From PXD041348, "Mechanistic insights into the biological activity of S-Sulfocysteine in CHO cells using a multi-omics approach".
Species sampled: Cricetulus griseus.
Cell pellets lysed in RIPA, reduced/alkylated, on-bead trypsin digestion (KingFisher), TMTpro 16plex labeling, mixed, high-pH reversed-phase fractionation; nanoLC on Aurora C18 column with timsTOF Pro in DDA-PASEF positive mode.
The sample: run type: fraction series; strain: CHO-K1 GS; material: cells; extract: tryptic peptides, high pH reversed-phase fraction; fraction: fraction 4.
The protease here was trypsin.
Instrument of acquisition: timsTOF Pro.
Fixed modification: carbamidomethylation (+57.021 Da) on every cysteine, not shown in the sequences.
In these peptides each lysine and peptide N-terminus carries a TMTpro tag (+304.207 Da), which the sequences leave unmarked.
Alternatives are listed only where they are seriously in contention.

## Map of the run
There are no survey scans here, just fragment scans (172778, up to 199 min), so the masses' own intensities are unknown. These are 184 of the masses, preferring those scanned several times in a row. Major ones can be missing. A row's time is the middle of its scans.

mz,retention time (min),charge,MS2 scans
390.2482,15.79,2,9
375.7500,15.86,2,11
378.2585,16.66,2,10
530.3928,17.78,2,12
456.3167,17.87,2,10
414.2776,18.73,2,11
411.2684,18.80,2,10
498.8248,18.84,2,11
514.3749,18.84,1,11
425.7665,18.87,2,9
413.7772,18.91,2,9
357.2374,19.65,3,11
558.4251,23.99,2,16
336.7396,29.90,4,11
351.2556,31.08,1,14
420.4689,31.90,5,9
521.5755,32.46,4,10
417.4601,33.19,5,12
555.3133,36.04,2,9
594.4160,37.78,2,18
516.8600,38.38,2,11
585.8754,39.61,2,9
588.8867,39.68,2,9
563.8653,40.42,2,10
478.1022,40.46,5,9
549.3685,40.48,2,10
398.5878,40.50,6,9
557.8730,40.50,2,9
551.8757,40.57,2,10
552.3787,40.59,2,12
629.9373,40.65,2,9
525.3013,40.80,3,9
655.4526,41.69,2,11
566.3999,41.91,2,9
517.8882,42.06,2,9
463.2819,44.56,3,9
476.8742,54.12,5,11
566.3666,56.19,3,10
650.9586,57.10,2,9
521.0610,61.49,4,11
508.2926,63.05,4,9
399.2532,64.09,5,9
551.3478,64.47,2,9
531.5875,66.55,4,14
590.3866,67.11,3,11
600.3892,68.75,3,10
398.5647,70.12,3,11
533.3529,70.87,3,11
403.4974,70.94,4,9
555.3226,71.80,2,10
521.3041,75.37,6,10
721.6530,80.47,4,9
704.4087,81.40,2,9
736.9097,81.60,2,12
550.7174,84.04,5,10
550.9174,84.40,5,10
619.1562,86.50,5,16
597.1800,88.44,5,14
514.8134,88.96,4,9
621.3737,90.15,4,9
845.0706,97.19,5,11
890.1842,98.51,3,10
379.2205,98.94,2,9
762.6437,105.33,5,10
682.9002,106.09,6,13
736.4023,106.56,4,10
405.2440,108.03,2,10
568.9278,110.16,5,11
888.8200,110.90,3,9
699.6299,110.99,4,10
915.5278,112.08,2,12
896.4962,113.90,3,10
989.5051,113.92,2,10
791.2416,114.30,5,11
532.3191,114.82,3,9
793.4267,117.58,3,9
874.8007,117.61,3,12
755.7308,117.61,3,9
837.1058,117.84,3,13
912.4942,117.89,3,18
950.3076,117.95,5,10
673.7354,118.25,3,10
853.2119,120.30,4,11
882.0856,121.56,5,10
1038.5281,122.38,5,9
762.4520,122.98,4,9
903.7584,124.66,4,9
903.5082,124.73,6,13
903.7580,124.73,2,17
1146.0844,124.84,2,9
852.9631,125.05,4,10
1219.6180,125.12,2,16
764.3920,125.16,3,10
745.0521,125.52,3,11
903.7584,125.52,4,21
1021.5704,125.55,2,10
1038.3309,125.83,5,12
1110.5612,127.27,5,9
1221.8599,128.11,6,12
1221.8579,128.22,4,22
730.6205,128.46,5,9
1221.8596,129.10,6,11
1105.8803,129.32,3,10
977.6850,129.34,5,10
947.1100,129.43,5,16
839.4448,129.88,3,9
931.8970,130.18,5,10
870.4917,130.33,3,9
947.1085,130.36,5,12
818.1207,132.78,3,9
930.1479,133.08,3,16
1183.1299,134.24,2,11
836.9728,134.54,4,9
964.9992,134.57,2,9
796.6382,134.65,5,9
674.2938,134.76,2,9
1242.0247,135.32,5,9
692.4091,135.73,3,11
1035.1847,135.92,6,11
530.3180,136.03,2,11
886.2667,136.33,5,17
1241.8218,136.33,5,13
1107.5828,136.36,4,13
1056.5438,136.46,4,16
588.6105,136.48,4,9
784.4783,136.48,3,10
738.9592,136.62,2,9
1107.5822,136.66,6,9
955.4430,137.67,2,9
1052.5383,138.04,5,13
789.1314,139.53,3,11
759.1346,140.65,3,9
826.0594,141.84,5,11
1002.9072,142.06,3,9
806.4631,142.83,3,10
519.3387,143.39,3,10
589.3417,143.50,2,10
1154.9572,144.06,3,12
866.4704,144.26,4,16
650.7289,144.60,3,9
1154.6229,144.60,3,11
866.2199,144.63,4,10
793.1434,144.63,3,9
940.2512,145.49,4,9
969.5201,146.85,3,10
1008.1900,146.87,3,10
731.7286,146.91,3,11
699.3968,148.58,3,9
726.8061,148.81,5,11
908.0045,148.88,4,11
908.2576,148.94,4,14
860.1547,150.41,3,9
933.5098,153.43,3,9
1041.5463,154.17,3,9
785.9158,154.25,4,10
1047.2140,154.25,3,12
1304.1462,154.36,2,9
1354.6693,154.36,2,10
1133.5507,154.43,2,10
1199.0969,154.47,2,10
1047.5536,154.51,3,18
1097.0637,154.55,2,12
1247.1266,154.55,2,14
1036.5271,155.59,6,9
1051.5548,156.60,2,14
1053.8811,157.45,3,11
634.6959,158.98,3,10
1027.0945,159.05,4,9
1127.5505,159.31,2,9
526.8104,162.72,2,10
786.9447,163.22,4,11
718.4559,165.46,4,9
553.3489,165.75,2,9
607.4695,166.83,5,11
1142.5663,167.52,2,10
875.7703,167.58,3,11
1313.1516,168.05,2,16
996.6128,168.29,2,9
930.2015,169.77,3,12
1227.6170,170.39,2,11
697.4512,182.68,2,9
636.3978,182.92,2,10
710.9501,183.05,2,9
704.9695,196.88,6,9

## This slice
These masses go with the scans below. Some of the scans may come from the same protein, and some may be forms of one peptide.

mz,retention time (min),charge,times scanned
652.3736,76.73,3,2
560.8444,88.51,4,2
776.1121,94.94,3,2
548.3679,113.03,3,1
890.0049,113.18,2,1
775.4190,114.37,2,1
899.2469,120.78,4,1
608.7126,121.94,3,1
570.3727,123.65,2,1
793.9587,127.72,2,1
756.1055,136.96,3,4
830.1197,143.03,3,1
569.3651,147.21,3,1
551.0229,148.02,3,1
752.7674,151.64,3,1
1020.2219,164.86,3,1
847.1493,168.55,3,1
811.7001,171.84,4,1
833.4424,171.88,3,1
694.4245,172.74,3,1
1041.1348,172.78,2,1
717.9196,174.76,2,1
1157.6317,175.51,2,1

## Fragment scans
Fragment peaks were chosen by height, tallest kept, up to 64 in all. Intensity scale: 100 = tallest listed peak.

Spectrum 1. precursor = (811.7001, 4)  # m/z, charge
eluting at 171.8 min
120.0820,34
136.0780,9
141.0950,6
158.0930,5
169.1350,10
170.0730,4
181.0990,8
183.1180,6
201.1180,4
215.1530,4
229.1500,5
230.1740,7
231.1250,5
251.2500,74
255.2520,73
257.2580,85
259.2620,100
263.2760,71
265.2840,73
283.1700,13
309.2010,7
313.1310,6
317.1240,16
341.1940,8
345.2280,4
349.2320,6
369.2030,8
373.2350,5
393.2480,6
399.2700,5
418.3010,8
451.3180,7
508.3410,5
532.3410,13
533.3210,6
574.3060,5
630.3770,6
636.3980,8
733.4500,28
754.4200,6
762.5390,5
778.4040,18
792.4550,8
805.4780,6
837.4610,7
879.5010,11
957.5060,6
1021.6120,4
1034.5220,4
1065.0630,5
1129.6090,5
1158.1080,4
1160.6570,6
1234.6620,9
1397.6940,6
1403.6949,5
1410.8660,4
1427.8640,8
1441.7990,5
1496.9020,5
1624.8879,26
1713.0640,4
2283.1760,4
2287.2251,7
Top hit: IDMNLTDLLGELQRDPWPVPQGK
Confidence: highly likely
From: Protein transport protein SEC23 (Sec23a, G3HGF9)
Peaks accounted for: {"733.4500": "y(4)", "778.4040": "b(4)", "418.3010": "b(1)", "636.3980": "y(3)", "451.3180": "y(1)", "533.3210": "b(2)", "508.3410": "y(2)", "1065.0630": "b(16)^2+", "1158.1080": "b(17)^2+"}

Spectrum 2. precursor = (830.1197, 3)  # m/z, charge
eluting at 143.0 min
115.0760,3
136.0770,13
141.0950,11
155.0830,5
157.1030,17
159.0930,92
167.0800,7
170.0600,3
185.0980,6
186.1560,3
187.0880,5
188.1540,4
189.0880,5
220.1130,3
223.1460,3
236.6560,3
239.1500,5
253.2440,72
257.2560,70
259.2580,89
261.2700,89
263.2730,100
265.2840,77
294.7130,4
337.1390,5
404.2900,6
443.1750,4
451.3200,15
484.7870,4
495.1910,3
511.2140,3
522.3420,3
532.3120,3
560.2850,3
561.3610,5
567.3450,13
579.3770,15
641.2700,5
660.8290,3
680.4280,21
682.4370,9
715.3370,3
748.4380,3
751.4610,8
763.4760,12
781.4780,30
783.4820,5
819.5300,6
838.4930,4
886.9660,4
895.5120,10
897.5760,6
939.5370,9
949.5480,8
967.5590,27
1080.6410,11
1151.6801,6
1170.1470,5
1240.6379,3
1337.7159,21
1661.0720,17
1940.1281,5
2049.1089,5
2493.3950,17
Top hit: VYLTWLAPSEEGSATQK
Confidence: almost certain
From: Beta-1,3-glucosyltransferase (H671_4g11774, A0A061I5R5)
Peaks accounted for: {"159.0930": "imm W", "781.4780": "b(4)", "967.5590": "b(5)", "680.4280": "b(3)", "579.3770": "y(2)", "451.3200": "y(1)", "136.0770": "imm Y", "567.3450": "b(2)", "763.4760": "b(4)-H2O", "1080.6410": "b(6)", "895.5120": "y(6)", "949.5480": "b(5)-H2O", "751.4610": "y(4)", "1151.6801": "b(7)", "443.1750": "int(PSEE)", "838.4930": "y(5)", "660.8290": "y(10)-NH3^2+", "1240.6379": "y(9)"}

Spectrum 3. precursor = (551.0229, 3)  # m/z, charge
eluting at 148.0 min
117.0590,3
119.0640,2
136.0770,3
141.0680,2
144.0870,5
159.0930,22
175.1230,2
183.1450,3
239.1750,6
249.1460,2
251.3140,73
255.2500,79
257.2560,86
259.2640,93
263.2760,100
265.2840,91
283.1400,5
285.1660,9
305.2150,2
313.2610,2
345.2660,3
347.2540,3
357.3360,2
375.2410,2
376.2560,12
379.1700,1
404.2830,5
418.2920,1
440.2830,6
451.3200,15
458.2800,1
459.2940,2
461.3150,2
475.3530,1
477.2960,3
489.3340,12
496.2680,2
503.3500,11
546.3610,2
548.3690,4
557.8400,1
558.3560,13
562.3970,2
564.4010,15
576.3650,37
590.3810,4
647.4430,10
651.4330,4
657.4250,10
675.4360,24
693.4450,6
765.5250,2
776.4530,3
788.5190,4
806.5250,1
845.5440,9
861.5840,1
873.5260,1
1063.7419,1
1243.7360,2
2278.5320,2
Top hit: ALSVIGLELK
Confidence: almost certain
From: Alpha-1,3-glucosyltransferase (Alg8, A0A8C2LZJ0)
Peaks accounted for: {"576.3650": "b(3)", "675.4360": "b(4)", "564.4010": "y(2)", "451.3200": "y(1)", "558.3560": "b(3)-H2O", "489.3340": "b(2)", "376.2560": "b(1)", "657.4250": "b(4)-H2O", "647.4430": "a(4)", "845.5440": "b(6)", "693.4450": "y(3)", "548.3690": "a(3)", "788.5190": "b(5)", "305.2150": "whole tag", "806.5250": "y(4)"}

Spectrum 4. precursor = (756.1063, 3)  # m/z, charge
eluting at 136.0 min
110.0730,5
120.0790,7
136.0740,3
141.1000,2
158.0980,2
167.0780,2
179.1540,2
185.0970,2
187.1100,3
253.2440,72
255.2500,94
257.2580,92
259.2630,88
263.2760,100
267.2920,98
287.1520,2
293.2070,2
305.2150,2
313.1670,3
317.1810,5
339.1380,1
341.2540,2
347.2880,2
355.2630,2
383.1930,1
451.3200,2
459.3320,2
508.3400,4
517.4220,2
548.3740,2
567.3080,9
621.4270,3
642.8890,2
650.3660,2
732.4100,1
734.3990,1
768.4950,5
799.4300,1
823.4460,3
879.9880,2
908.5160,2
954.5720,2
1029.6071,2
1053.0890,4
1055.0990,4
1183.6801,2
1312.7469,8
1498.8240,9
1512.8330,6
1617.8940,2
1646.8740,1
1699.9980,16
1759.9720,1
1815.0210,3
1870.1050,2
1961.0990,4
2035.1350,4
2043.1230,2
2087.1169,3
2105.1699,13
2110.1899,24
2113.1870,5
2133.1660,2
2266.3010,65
Top hit: FDPSKEWFLGK
Confidence: highly likely
From: Beta-1,3-glucosyltransferase (H671_4g11774, A0A061I5R5)
Peaks accounted for: {"2266.3010": "p", "1699.9980": "y(9)", "567.3080": "b(2)", "1498.8240": "b(7)", "1312.7469": "b(6)", "120.0790": "imm F", "768.4950": "y(4)", "508.3400": "y(2)", "1815.0210": "y(10)", "823.4460": "b(8)^2+", "621.4270": "y(3)", "305.2150": "whole tag", "879.9880": "b(9)^2+", "954.5720": "y(5)", "451.3200": "y(1)", "1183.6801": "b(5)"}

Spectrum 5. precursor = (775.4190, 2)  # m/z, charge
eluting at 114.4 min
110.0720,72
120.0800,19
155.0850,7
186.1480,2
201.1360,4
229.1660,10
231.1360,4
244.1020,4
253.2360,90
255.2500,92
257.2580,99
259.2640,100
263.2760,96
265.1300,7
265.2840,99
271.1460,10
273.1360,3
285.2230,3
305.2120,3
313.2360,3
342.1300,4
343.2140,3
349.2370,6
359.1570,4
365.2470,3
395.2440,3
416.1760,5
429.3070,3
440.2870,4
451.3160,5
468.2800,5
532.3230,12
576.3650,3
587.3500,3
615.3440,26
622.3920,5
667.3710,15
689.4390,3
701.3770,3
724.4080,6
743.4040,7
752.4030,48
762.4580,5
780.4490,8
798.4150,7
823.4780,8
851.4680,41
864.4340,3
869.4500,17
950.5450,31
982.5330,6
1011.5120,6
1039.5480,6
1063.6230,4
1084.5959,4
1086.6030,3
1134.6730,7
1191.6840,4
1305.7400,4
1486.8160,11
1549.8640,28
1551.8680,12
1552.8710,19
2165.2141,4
Top hit: YFHVVIAGPQD
Confidence: almost certain
From: Ubiquitin-conjugating enzyme E2 N (I79_013714, G3HS88)
Peaks accounted for: {"110.0720": "imm H", "752.4030": "b(3)", "851.4680": "b(4)", "950.5450": "b(5)", "615.3440": "b(2)", "120.0800": "imm F", "532.3230": "b(6)^2+", "823.4780": "a(4)", "1134.6730": "b(7)", "724.4080": "a(3)", "468.2800": "b(1)", "416.1760": "y(4)", "1063.6230": "b(6)", "359.1570": "y(3)", "342.1300": "y(3)-NH3", "440.2870": "a(1)", "1191.6840": "b(8)", "305.2120": "whole tag", "587.3500": "a(2)"}

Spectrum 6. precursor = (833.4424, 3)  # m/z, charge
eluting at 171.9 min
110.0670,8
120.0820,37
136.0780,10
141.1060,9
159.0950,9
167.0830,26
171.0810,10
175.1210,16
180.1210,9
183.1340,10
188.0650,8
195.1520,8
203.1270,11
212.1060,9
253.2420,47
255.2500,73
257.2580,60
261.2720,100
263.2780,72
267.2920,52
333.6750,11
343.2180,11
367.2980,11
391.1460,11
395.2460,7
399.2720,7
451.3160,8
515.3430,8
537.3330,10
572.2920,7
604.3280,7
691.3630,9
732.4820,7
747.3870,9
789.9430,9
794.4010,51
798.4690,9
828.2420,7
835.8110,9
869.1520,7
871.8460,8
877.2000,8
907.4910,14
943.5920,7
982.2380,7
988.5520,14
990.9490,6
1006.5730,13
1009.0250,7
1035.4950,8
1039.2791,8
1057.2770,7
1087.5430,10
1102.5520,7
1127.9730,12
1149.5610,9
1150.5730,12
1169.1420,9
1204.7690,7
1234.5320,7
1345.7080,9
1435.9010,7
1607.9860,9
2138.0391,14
Top hit: TMEQIVFPVPNICEFLTR
Confidence: highly likely
From: Inositol 1,4,5-trisphosphate receptor (Itpr2, A0A9J7GKX5)
Peaks accounted for: {"794.4010": "b(4)", "120.0820": "imm F", "175.1210": "y(1)", "988.5520": "b(6)-H2O", "907.4910": "b(5)", "1006.5730": "b(6)", "1150.5730": "y(9) M+1", "1149.5610": "y(9)", "1345.7080": "y(11)", "1035.4950": "y(8)-NH3"}

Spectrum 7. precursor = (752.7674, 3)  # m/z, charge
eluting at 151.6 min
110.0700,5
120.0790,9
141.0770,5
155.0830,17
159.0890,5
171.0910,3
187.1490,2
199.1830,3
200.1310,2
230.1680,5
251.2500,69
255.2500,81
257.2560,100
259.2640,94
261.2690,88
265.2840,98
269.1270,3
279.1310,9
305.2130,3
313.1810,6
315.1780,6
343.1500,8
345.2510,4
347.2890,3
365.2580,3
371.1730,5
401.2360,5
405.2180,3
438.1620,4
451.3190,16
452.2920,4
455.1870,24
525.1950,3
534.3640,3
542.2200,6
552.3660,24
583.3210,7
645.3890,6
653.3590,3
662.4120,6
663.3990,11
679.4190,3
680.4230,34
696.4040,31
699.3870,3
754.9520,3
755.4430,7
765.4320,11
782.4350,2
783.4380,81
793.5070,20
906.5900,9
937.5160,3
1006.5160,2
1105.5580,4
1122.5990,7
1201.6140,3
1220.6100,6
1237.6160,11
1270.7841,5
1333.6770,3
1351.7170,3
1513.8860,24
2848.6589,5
Top hit: FMLSPGNADILIQTK
Confidence: almost certain
From: Inositol 1,4,5-trisphosphate receptor (Itpr2, A0A9J7GKX5)
Peaks accounted for: {"783.4380": "b(4)", "680.4230": "y(3)", "696.4040": "b(3)", "455.1870": "int(PGNAD)", "552.3660": "y(2)", "793.5070": "y(4)", "451.3190": "y(1)", "765.4320": "b(4)-H2O", "1237.6160": "b(9)", "663.3990": "y(3)-NH3", "120.0790": "imm F", "906.5900": "y(5)", "583.3210": "b(2)", "1122.5990": "b(8)", "755.4430": "a(4)", "662.4120": "y(3)-H2O", "1105.5580": "b(8)-NH3", "937.5160": "b(6)", "1333.6770": "b(10)-NH3", "305.2130": "whole tag"}

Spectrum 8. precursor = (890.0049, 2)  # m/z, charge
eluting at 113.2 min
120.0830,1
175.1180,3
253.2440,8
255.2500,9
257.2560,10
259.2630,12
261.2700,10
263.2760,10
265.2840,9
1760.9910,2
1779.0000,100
Top hit: GAFSGQSQPLLTLR
Confidence: about even
From: TBC1 domain family member 5 (Tbc1d5, A0A9J7JAR7), if the peptide is right
Peaks accounted for: {"1779.0000": "p", "175.1180": "y(1)", "120.0830": "imm F"}

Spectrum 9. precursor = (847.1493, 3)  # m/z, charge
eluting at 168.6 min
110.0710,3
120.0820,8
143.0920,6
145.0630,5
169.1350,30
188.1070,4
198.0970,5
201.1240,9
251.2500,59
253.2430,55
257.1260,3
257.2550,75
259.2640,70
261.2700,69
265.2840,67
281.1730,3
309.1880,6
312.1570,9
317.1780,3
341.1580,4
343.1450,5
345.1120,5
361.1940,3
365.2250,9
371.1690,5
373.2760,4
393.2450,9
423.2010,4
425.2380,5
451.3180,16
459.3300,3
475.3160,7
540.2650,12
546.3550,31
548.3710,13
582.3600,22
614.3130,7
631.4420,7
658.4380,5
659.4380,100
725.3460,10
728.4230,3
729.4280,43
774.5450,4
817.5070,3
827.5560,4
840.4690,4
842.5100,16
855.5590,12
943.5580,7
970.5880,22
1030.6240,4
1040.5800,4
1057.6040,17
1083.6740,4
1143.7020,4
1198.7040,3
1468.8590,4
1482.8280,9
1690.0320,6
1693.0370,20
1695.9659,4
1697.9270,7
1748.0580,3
Top hit: GIAIPVDLDGQVNTLFMK
Confidence: almost certain
From: Inositol 1,4,5-trisphosphate receptor (Itpr2, A0A9J7GKX5)
Peaks accounted for: {"659.4380": "b(4)", "729.4280": "y(3)", "546.3550": "b(3)", "582.3600": "y(2)", "970.5880": "b(7)", "1057.6040": "y(6)", "451.3180": "y(1)", "842.5100": "y(4)", "540.2650": "int(PVDLD)", "855.5590": "b(6)", "312.1570": "int(PVD)", "1482.8280": "b(12)", "120.0820": "imm F", "943.5580": "y(5)", "475.3160": "b(2)", "1697.9270": "b(14)", "631.4420": "a(4)", "425.2380": "int(IPVD)", "1040.5800": "y(6)-NH3", "1083.6740": "b(8)", "1198.7040": "b(9)"}

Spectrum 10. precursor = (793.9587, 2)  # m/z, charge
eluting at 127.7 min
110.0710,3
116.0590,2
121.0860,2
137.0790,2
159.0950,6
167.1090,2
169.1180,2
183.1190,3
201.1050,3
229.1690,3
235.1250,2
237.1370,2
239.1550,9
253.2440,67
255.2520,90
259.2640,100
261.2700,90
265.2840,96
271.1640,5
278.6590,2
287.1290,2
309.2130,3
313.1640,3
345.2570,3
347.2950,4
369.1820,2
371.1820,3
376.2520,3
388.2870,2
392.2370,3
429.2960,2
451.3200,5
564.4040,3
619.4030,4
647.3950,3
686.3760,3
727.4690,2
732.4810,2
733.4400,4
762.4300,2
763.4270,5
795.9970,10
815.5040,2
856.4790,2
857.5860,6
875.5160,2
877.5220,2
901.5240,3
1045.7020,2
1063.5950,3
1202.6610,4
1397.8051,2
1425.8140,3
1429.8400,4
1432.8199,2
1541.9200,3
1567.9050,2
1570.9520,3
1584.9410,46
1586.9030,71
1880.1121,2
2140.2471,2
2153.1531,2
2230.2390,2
Top hit: SFFSSYLK
Confidence: highly likely
From: Sulfhydryl oxidase (Qsox2, A0A8C2MNR9)
Peaks accounted for: {"1586.9030": "p", "451.3200": "y(1)", "901.5240": "y(5)", "564.4040": "y(2)", "686.3760": "b(3)", "727.4690": "y(3)"}

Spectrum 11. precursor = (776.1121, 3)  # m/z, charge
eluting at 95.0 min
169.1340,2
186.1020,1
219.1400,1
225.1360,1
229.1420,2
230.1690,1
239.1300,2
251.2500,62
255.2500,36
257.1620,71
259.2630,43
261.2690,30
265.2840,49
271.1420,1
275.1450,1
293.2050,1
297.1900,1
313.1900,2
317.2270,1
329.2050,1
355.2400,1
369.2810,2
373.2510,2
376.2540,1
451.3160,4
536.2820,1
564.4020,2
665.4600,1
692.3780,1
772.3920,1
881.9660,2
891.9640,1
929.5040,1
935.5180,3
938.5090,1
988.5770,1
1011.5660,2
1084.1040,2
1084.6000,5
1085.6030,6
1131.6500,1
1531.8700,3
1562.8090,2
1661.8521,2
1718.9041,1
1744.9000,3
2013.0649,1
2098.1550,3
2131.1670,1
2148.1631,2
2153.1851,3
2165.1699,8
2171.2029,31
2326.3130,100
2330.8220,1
Top hit: ACGVSRPVIACSVTIK
Confidence: highly likely
From: NHP2-like protein 1 (LOC100772188, A0A8C2MLV1)
Peaks accounted for: {"2326.3130": "p", "451.3160": "y(1)", "935.5180": "b(6)", "1744.9000": "b(14)-H2O", "1011.5660": "y(6)", "881.9660": "b(14)^2+", "564.4020": "y(2)", "1562.8090": "b(12)", "1661.8521": "b(13)", "938.5090": "b(15)^2+", "692.3780": "b(4)", "376.2540": "b(1)", "665.4600": "y(3)", "536.2820": "b(2)", "929.5040": "b(15)-H2O^2+"}

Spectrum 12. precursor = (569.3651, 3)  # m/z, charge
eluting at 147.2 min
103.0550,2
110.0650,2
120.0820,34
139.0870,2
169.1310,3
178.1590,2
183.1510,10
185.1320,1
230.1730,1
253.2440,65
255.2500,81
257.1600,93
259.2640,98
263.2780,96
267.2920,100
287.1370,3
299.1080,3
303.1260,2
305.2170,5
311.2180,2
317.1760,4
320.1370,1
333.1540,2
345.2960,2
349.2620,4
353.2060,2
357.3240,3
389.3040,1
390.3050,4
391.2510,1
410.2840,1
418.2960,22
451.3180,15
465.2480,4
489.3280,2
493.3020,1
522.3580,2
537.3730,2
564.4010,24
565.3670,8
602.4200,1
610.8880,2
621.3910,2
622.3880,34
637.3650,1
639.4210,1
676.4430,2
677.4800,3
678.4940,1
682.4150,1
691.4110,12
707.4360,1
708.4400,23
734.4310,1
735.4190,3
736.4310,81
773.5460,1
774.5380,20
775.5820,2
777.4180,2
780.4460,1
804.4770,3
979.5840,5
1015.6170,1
Top hit: LFGNPVPILK
Confidence: almost certain
From: Progranulin (Grn, A0A8C2QF35)
Peaks accounted for: {"736.4310": "b(4)", "120.0820": "imm F", "622.3880": "b(3)", "564.4010": "y(2)", "418.2960": "b(1)", "774.5380": "y(4)", "451.3180": "y(1)", "565.3670": "b(2)", "390.3050": "a(1)", "677.4800": "y(3)", "537.3730": "a(2)"}

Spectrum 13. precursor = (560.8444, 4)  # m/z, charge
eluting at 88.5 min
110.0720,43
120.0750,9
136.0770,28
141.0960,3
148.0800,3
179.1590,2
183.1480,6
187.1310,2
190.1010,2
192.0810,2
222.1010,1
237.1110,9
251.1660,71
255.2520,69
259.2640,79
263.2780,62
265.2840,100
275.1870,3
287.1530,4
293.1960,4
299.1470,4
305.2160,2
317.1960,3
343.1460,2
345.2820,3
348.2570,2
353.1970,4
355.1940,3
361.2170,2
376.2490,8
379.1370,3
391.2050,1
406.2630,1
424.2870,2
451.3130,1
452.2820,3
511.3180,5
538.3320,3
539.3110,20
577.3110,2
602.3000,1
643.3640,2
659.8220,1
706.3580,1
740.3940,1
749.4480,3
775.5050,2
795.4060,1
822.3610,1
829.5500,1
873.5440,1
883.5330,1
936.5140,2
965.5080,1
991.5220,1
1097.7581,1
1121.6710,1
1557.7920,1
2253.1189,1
Top hit: AYPLADAHLTKK
Confidence: highly likely
From: NHP2-like protein 1 (LOC100772188, A0A8C2MLV1)
Peaks accounted for: {"110.0720": "imm H", "136.0770": "imm Y", "539.3110": "b(2)", "376.2490": "b(1)", "511.3180": "a(2)", "749.4480": "b(4)", "348.2570": "a(1)", "1097.7581": "y(4)", "451.3130": "y(1)"}

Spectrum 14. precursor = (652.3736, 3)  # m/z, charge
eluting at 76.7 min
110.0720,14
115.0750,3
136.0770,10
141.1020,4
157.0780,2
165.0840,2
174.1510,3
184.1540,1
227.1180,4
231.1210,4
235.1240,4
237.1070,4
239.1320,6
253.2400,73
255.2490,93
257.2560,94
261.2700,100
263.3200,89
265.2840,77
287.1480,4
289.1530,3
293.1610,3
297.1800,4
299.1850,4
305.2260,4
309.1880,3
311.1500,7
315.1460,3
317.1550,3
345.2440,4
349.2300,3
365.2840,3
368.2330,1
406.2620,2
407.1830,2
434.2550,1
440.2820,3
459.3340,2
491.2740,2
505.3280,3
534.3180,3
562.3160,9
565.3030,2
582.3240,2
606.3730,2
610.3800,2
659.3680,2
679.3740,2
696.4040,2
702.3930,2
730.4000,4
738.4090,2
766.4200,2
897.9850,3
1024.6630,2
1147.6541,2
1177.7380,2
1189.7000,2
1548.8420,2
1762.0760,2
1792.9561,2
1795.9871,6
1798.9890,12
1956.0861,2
Top hit: TVTCPMSGKPLR
Confidence: less likely
From: Nitric oxide synthase-interacting protein (Nosip, G3ILN4), if the peptide is right
Peaks accounted for: {"505.3280": "b(2)", "738.4090": "a(4)", "766.4200": "b(4)", "1189.7000": "y(8)", "606.3730": "b(3)", "406.2620": "b(1)", "368.2330": "y(3)-NH3"}

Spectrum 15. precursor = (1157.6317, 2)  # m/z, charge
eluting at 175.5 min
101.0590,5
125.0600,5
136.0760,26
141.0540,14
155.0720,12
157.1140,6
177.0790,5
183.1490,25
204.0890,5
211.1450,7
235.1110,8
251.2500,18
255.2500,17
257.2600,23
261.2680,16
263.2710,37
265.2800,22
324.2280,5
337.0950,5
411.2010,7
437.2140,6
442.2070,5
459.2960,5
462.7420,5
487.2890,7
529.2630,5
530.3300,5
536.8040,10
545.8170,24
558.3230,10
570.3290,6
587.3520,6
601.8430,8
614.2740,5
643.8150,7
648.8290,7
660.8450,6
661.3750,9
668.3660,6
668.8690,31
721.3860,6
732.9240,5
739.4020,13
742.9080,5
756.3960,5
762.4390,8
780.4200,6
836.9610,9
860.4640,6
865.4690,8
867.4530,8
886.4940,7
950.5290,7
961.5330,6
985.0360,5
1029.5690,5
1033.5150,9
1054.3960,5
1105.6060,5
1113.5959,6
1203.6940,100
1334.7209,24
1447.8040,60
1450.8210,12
Top hit: QDLTQSLIMIQPILYAY
Confidence: about even
From: Protein transport protein SEC23 (Sec23a, G3HGF9), if the peptide is right
Peaks accounted for: {"1203.6940": "b(8)", "1447.8040": "b(10)", "136.0760": "imm Y", "1334.7209": "b(9)", "739.4020": "y(6)", "558.3230": "int(PILYA)", "661.3750": "b(3)", "762.4390": "b(4)", "867.4530": "y(7)", "487.2890": "int(PILY)", "324.2280": "int(PIL)", "529.2630": "y(4)"}

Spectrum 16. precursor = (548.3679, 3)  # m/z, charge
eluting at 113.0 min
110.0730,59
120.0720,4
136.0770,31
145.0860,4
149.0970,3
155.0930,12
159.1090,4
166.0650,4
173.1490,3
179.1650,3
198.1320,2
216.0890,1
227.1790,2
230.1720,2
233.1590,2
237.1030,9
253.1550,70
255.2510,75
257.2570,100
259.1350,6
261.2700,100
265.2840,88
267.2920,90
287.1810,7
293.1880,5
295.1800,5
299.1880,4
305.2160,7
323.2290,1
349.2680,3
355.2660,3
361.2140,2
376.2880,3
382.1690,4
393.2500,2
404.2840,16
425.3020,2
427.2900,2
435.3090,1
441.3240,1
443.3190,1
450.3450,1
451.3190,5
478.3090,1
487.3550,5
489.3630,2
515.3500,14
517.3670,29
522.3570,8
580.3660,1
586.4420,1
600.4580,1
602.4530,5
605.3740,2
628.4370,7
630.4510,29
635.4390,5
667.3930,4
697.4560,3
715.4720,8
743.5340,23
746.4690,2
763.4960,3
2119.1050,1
Top hit: VLLLHQLAK
Confidence: almost certain
From: Beta-1,3-glucosyltransferase (H671_4g11774, A0A061I5R5)
Peaks accounted for: {"110.0730": "imm H", "630.4510": "b(3)", "517.3670": "b(2)", "743.5340": "b(4)", "404.2840": "b(1)", "522.3570": "y(2)", "305.2160": "whole tag", "451.3190": "y(1)", "602.4530": "a(3)", "635.4390": "y(3)", "763.4960": "y(4)", "376.2880": "a(1)", "746.4690": "y(4)-NH3"}

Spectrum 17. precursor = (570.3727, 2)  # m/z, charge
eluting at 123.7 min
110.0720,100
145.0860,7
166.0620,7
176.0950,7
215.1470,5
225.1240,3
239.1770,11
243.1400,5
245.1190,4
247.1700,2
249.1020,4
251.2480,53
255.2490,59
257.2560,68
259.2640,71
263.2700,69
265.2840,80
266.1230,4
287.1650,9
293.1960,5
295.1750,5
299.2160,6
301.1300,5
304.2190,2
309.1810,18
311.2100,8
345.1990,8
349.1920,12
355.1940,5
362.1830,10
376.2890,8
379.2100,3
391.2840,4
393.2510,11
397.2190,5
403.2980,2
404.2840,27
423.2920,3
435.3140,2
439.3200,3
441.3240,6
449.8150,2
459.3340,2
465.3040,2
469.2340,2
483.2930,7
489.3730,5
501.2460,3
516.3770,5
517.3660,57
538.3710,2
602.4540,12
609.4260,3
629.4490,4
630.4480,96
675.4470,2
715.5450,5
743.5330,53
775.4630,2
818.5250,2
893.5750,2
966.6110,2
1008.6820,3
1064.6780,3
Top hit: VLLLHQL
Confidence: less likely
Lower-ranked matches: VILIHQI (less likely)
Leucine and isoleucine cannot be told apart here.
From: Beta-1,3-glucosyltransferase (H671_4g11774, A0A061I5R5), if the peptide is right
Fragments explained for the leading candidate: {"110.0720": "imm H", "630.4480": "b(3)", "517.3660": "b(2)", "743.5330": "b(4)", "404.2840": "b(1)", "602.4540": "a(3)", "376.2890": "a(1)", "397.2190": "y(3)", "489.3730": "a(2)", "379.2100": "y(3)-H2O"}

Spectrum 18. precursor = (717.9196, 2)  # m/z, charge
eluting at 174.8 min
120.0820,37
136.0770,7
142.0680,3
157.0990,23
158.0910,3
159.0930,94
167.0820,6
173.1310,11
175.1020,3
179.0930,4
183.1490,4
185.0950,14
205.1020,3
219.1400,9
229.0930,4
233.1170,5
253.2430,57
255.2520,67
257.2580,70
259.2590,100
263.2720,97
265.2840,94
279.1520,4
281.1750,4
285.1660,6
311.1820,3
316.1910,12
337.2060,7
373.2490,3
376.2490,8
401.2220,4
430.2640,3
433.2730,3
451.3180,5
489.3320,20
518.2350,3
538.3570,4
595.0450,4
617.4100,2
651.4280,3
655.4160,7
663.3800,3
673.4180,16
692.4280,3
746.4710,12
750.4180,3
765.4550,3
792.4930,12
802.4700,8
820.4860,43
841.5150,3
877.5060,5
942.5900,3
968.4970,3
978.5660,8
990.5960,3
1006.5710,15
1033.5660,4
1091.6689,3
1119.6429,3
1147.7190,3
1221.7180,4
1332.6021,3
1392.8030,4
Top hit: ALPSFWIPSL
Confidence: almost certain
From: Nitric oxide synthase-interacting protein (Nosip, G3ILN4)
Peaks accounted for: {"159.0930": "imm W", "820.4860": "b(5)", "120.0820": "imm F", "489.3320": "b(2)", "673.4180": "b(4)", "1006.5710": "b(6)", "316.1910": "y(3)", "792.4930": "a(5)", "802.4700": "b(5)-H2O", "376.2490": "b(1)", "978.5660": "a(6)", "655.4160": "b(4)-H2O", "1119.6429": "b(7)", "518.2350": "int(PSFW)"}

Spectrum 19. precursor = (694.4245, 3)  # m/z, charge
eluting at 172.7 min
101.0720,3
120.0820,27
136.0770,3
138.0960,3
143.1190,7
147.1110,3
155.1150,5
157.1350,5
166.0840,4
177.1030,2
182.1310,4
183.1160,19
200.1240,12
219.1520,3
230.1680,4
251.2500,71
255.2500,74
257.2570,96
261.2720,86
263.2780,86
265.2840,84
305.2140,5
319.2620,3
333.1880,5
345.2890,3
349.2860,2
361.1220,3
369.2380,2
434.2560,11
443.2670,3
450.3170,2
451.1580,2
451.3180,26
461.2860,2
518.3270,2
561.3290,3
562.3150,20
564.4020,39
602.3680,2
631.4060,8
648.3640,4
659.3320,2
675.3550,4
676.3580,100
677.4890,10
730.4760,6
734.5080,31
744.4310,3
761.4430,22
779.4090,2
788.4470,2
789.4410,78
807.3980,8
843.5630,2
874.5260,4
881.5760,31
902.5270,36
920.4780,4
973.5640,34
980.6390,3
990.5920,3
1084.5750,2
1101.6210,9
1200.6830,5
Top hit: EQNILAQVFGILK
Confidence: almost certain
From: Inositol 1,4,5-trisphosphate receptor (Itpr2, A0A9J7GKX5)
Peaks accounted for: {"676.3580": "b(3)", "789.4410": "b(4)", "564.4020": "y(2)", "902.5270": "b(5)", "973.5640": "b(6)", "881.5760": "y(5)", "734.5080": "y(4)", "120.0820": "imm F", "451.3180": "y(1)", "761.4430": "a(4)", "562.3150": "b(2)", "434.2560": "b(1)", "677.4890": "y(3)", "1101.6210": "b(7)", "305.2140": "whole tag", "1200.6830": "b(8)", "648.3640": "a(3)", "874.5260": "a(5)", "101.0720": "imm Q", "980.6390": "y(6)", "659.3320": "b(3)-NH3"}

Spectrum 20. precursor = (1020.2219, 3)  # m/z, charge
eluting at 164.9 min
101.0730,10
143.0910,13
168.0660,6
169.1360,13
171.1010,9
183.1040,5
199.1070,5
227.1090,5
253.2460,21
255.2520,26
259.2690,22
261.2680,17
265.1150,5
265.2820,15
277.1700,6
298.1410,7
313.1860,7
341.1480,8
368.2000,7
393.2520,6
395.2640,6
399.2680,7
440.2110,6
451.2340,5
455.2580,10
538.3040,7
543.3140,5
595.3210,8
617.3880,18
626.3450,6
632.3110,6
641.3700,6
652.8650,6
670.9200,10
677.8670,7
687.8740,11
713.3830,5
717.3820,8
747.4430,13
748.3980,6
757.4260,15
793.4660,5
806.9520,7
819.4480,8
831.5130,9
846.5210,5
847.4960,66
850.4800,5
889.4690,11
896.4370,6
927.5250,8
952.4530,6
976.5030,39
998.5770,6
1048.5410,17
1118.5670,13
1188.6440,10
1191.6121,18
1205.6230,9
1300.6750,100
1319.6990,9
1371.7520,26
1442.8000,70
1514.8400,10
Top hit: QIAMVPENLAAAVQLSAASATSSATPVR
Confidence: highly likely
From: Sacsin (Sacs, A0A8C2N2I9)
Peaks accounted for: {"1300.6750": "y(14)-H2O", "1442.8000": "b(11)", "847.4960": "b(5)", "976.5030": "y(10)", "1371.7520": "b(10)", "617.3880": "b(3)", "1118.5670": "y(12)", "889.4690": "y(9)", "455.2580": "y(4)-NH3", "717.3820": "y(7)", "927.5250": "b(6)-NH3", "313.1860": "int(AAAV)", "440.2110": "int(VPEN)", "543.3140": "y(5)", "199.1070": "int(TP)"}

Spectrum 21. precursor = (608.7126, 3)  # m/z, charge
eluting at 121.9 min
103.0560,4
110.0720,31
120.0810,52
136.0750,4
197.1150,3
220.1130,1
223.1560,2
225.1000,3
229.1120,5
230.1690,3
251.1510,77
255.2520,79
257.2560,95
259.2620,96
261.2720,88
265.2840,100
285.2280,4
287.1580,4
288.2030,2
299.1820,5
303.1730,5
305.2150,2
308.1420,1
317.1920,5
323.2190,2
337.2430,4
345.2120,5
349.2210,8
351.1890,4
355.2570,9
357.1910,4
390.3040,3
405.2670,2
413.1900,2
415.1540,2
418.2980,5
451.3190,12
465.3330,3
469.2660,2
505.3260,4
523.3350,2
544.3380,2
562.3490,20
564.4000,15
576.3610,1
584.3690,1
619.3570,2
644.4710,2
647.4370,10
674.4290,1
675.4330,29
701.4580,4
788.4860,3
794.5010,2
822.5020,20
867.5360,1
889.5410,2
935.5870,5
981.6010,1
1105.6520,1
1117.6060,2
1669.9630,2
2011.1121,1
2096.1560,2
Top hit: ISGIFLTSHIK
Confidence: almost certain
From: Sulfhydryl oxidase (Qsox2, A0A8C2MNR9)
Peaks accounted for: {"120.0810": "imm F", "110.0720": "imm H", "675.4330": "b(4)", "822.5020": "b(5)", "562.3490": "b(3)", "564.4000": "y(2)", "451.3190": "y(1)", "647.4370": "a(4)", "935.5870": "b(6)", "418.2980": "b(1)", "701.4580": "y(3)", "505.3260": "b(2)", "390.3040": "a(1)", "788.4860": "y(4)", "305.2150": "whole tag", "544.3380": "b(3)-H2O", "794.5010": "a(5)", "889.5410": "y(5)", "1105.6520": "b(8)-H2O"}

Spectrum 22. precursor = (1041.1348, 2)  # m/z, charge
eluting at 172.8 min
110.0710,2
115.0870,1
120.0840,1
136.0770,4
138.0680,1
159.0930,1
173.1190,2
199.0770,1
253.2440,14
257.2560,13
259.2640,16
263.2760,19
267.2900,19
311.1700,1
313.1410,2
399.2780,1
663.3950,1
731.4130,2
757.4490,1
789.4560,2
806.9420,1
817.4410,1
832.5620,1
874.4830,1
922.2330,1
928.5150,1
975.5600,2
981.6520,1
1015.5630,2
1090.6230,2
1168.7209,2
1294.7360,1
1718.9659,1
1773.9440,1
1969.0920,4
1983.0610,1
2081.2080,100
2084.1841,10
Top hit: EQNILAQVFGILK
Confidence: about even
Lower-ranked matches: PAANVARKFASIAR via the M+1 peak (less likely)
Different peptides fit this precursor.
From: Inositol 1,4,5-trisphosphate receptor (Itpr2, A0A9J7GKX5), if the peptide is right
Fragments explained for the leading candidate: {"789.4560": "b(4)"}

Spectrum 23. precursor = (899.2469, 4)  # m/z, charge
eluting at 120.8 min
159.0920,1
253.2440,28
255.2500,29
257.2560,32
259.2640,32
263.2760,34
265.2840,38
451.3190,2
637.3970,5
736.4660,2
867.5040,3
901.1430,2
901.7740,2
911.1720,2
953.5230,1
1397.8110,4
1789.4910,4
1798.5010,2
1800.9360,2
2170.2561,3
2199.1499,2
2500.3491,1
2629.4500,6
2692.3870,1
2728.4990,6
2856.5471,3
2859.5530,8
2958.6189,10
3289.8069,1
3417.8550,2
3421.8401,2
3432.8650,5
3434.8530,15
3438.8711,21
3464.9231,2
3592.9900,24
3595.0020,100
Top hit: SLSFPEKPNKEEN[-17.0265]SEVM[+15.9949]VWK
Confidence: less likely
Lower-ranked matches: SLSFPEKPN[-17.0265]KEENSEVM[+15.9949]VWK (less likely)
Same sequence; the site is what is uncertain.
From: Sulfhydryl oxidase (Qsox2, A0A8C2MNR9), if the peptide is right
Fragments explained for the leading candidate: {"2629.4500": "y(14)", "637.3970": "y(2)", "1397.8110": "b(7)", "2170.2561": "b(11)", "736.4660": "y(3)", "451.3190": "y(1)", "159.0920": "imm W", "953.5230": "b(17)^3+"}

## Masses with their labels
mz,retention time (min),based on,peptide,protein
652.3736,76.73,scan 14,TVTCPMSGKPLR (only a guess),"Nosip, if the peptide is right"
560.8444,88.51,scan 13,AYPLADAHLTKK,NHP2-like protein 1 (A0A8C2MLV1)
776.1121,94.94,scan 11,ACGVSRPVIACSVTIK,NHP2-like protein 1 (A0A8C2MLV1)
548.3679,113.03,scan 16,VLLLHQLAK,"Beta-1,3-glucosyltransferase (A0A061I5R5)"
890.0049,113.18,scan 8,GAFSGQSQPLLTLR (uncertain),"Tbc1d5, if the peptide is right"
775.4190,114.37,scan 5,YFHVVIAGPQD,Ubiquitin-conjugating enzyme E2 N (G3HS88)
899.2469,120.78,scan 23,SLSFPEKPNKEEN[-17.0265]SEVM[+15.9949]VWK (only a guess),"Qsox2, if the peptide is right"
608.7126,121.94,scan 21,ISGIFLTSHIK,Qsox2
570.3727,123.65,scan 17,VLLLHQL (only a guess),"Beta-1,3-glucosyltransferase (A0A061I5R5), if the peptide is right"
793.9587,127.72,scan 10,SFFSSYLK,Qsox2
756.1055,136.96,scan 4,FDPSKEWFLGK,"Beta-1,3-glucosyltransferase (A0A061I5R5)"
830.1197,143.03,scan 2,VYLTWLAPSEEGSATQK,"Beta-1,3-glucosyltransferase (A0A061I5R5)"
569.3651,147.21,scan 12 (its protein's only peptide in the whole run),LFGNPVPILK,Grn (rests on one peptide)
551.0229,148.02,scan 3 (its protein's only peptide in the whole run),ALSVIGLELK,Alg8 (rests on one peptide)
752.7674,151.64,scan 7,FMLSPGNADILIQTK,Itpr2
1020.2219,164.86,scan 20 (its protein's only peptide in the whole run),QIAMVPENLAAAVQLSAASATSSATPVR,Sacs (rests on one peptide)
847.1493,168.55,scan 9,GIAIPVDLDGQVNTLFMK,Itpr2
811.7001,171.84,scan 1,IDMNLTDLLGELQRDPWPVPQGK,Sec23a
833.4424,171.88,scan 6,TMEQIVFPVPNICEFLTR,Itpr2
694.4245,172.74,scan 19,EQNILAQVFGILK,Itpr2
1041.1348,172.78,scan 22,EQNILAQVFGILK (uncertain),"Itpr2, if the peptide is right"
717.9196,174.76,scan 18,ALPSFWIPSL,Nosip
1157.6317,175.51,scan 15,QDLTQSLIMIQPILYAY (only a guess),"Sec23a, if the peptide is right"

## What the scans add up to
- Scans 2, 4 and 16: 3 peptides of Beta-1,3-glucosyltransferase (H671_4g11774, A0A061I5R5). These scans cover residues 153-161, 207-217 and 531-547 of its 556 residues. Scan 17 may belong here too.
- Scans 6, 7, 9 and 19: 4 peptides of Inositol 1,4,5-trisphosphate receptor (Itpr2, A0A9J7GKX5). These scans cover residues 511-523, 655-669, 1548-1565 and 2157-2174 of its 2701 residues. Scan 22 may belong here too.
- Scans 10 and 21: 2 peptides of Sulfhydryl oxidase (Qsox2, A0A8C2MNR9). These scans cover residues 271-278 and 395-405 of its 689 residues. Scan 23 may belong here too.
- Scans 11 and 13: 2 peptides of NHP2-like protein 1 (LOC100772188, A0A8C2MLV1). These scans cover residues 11-22 and 93-108 of its 129 residues.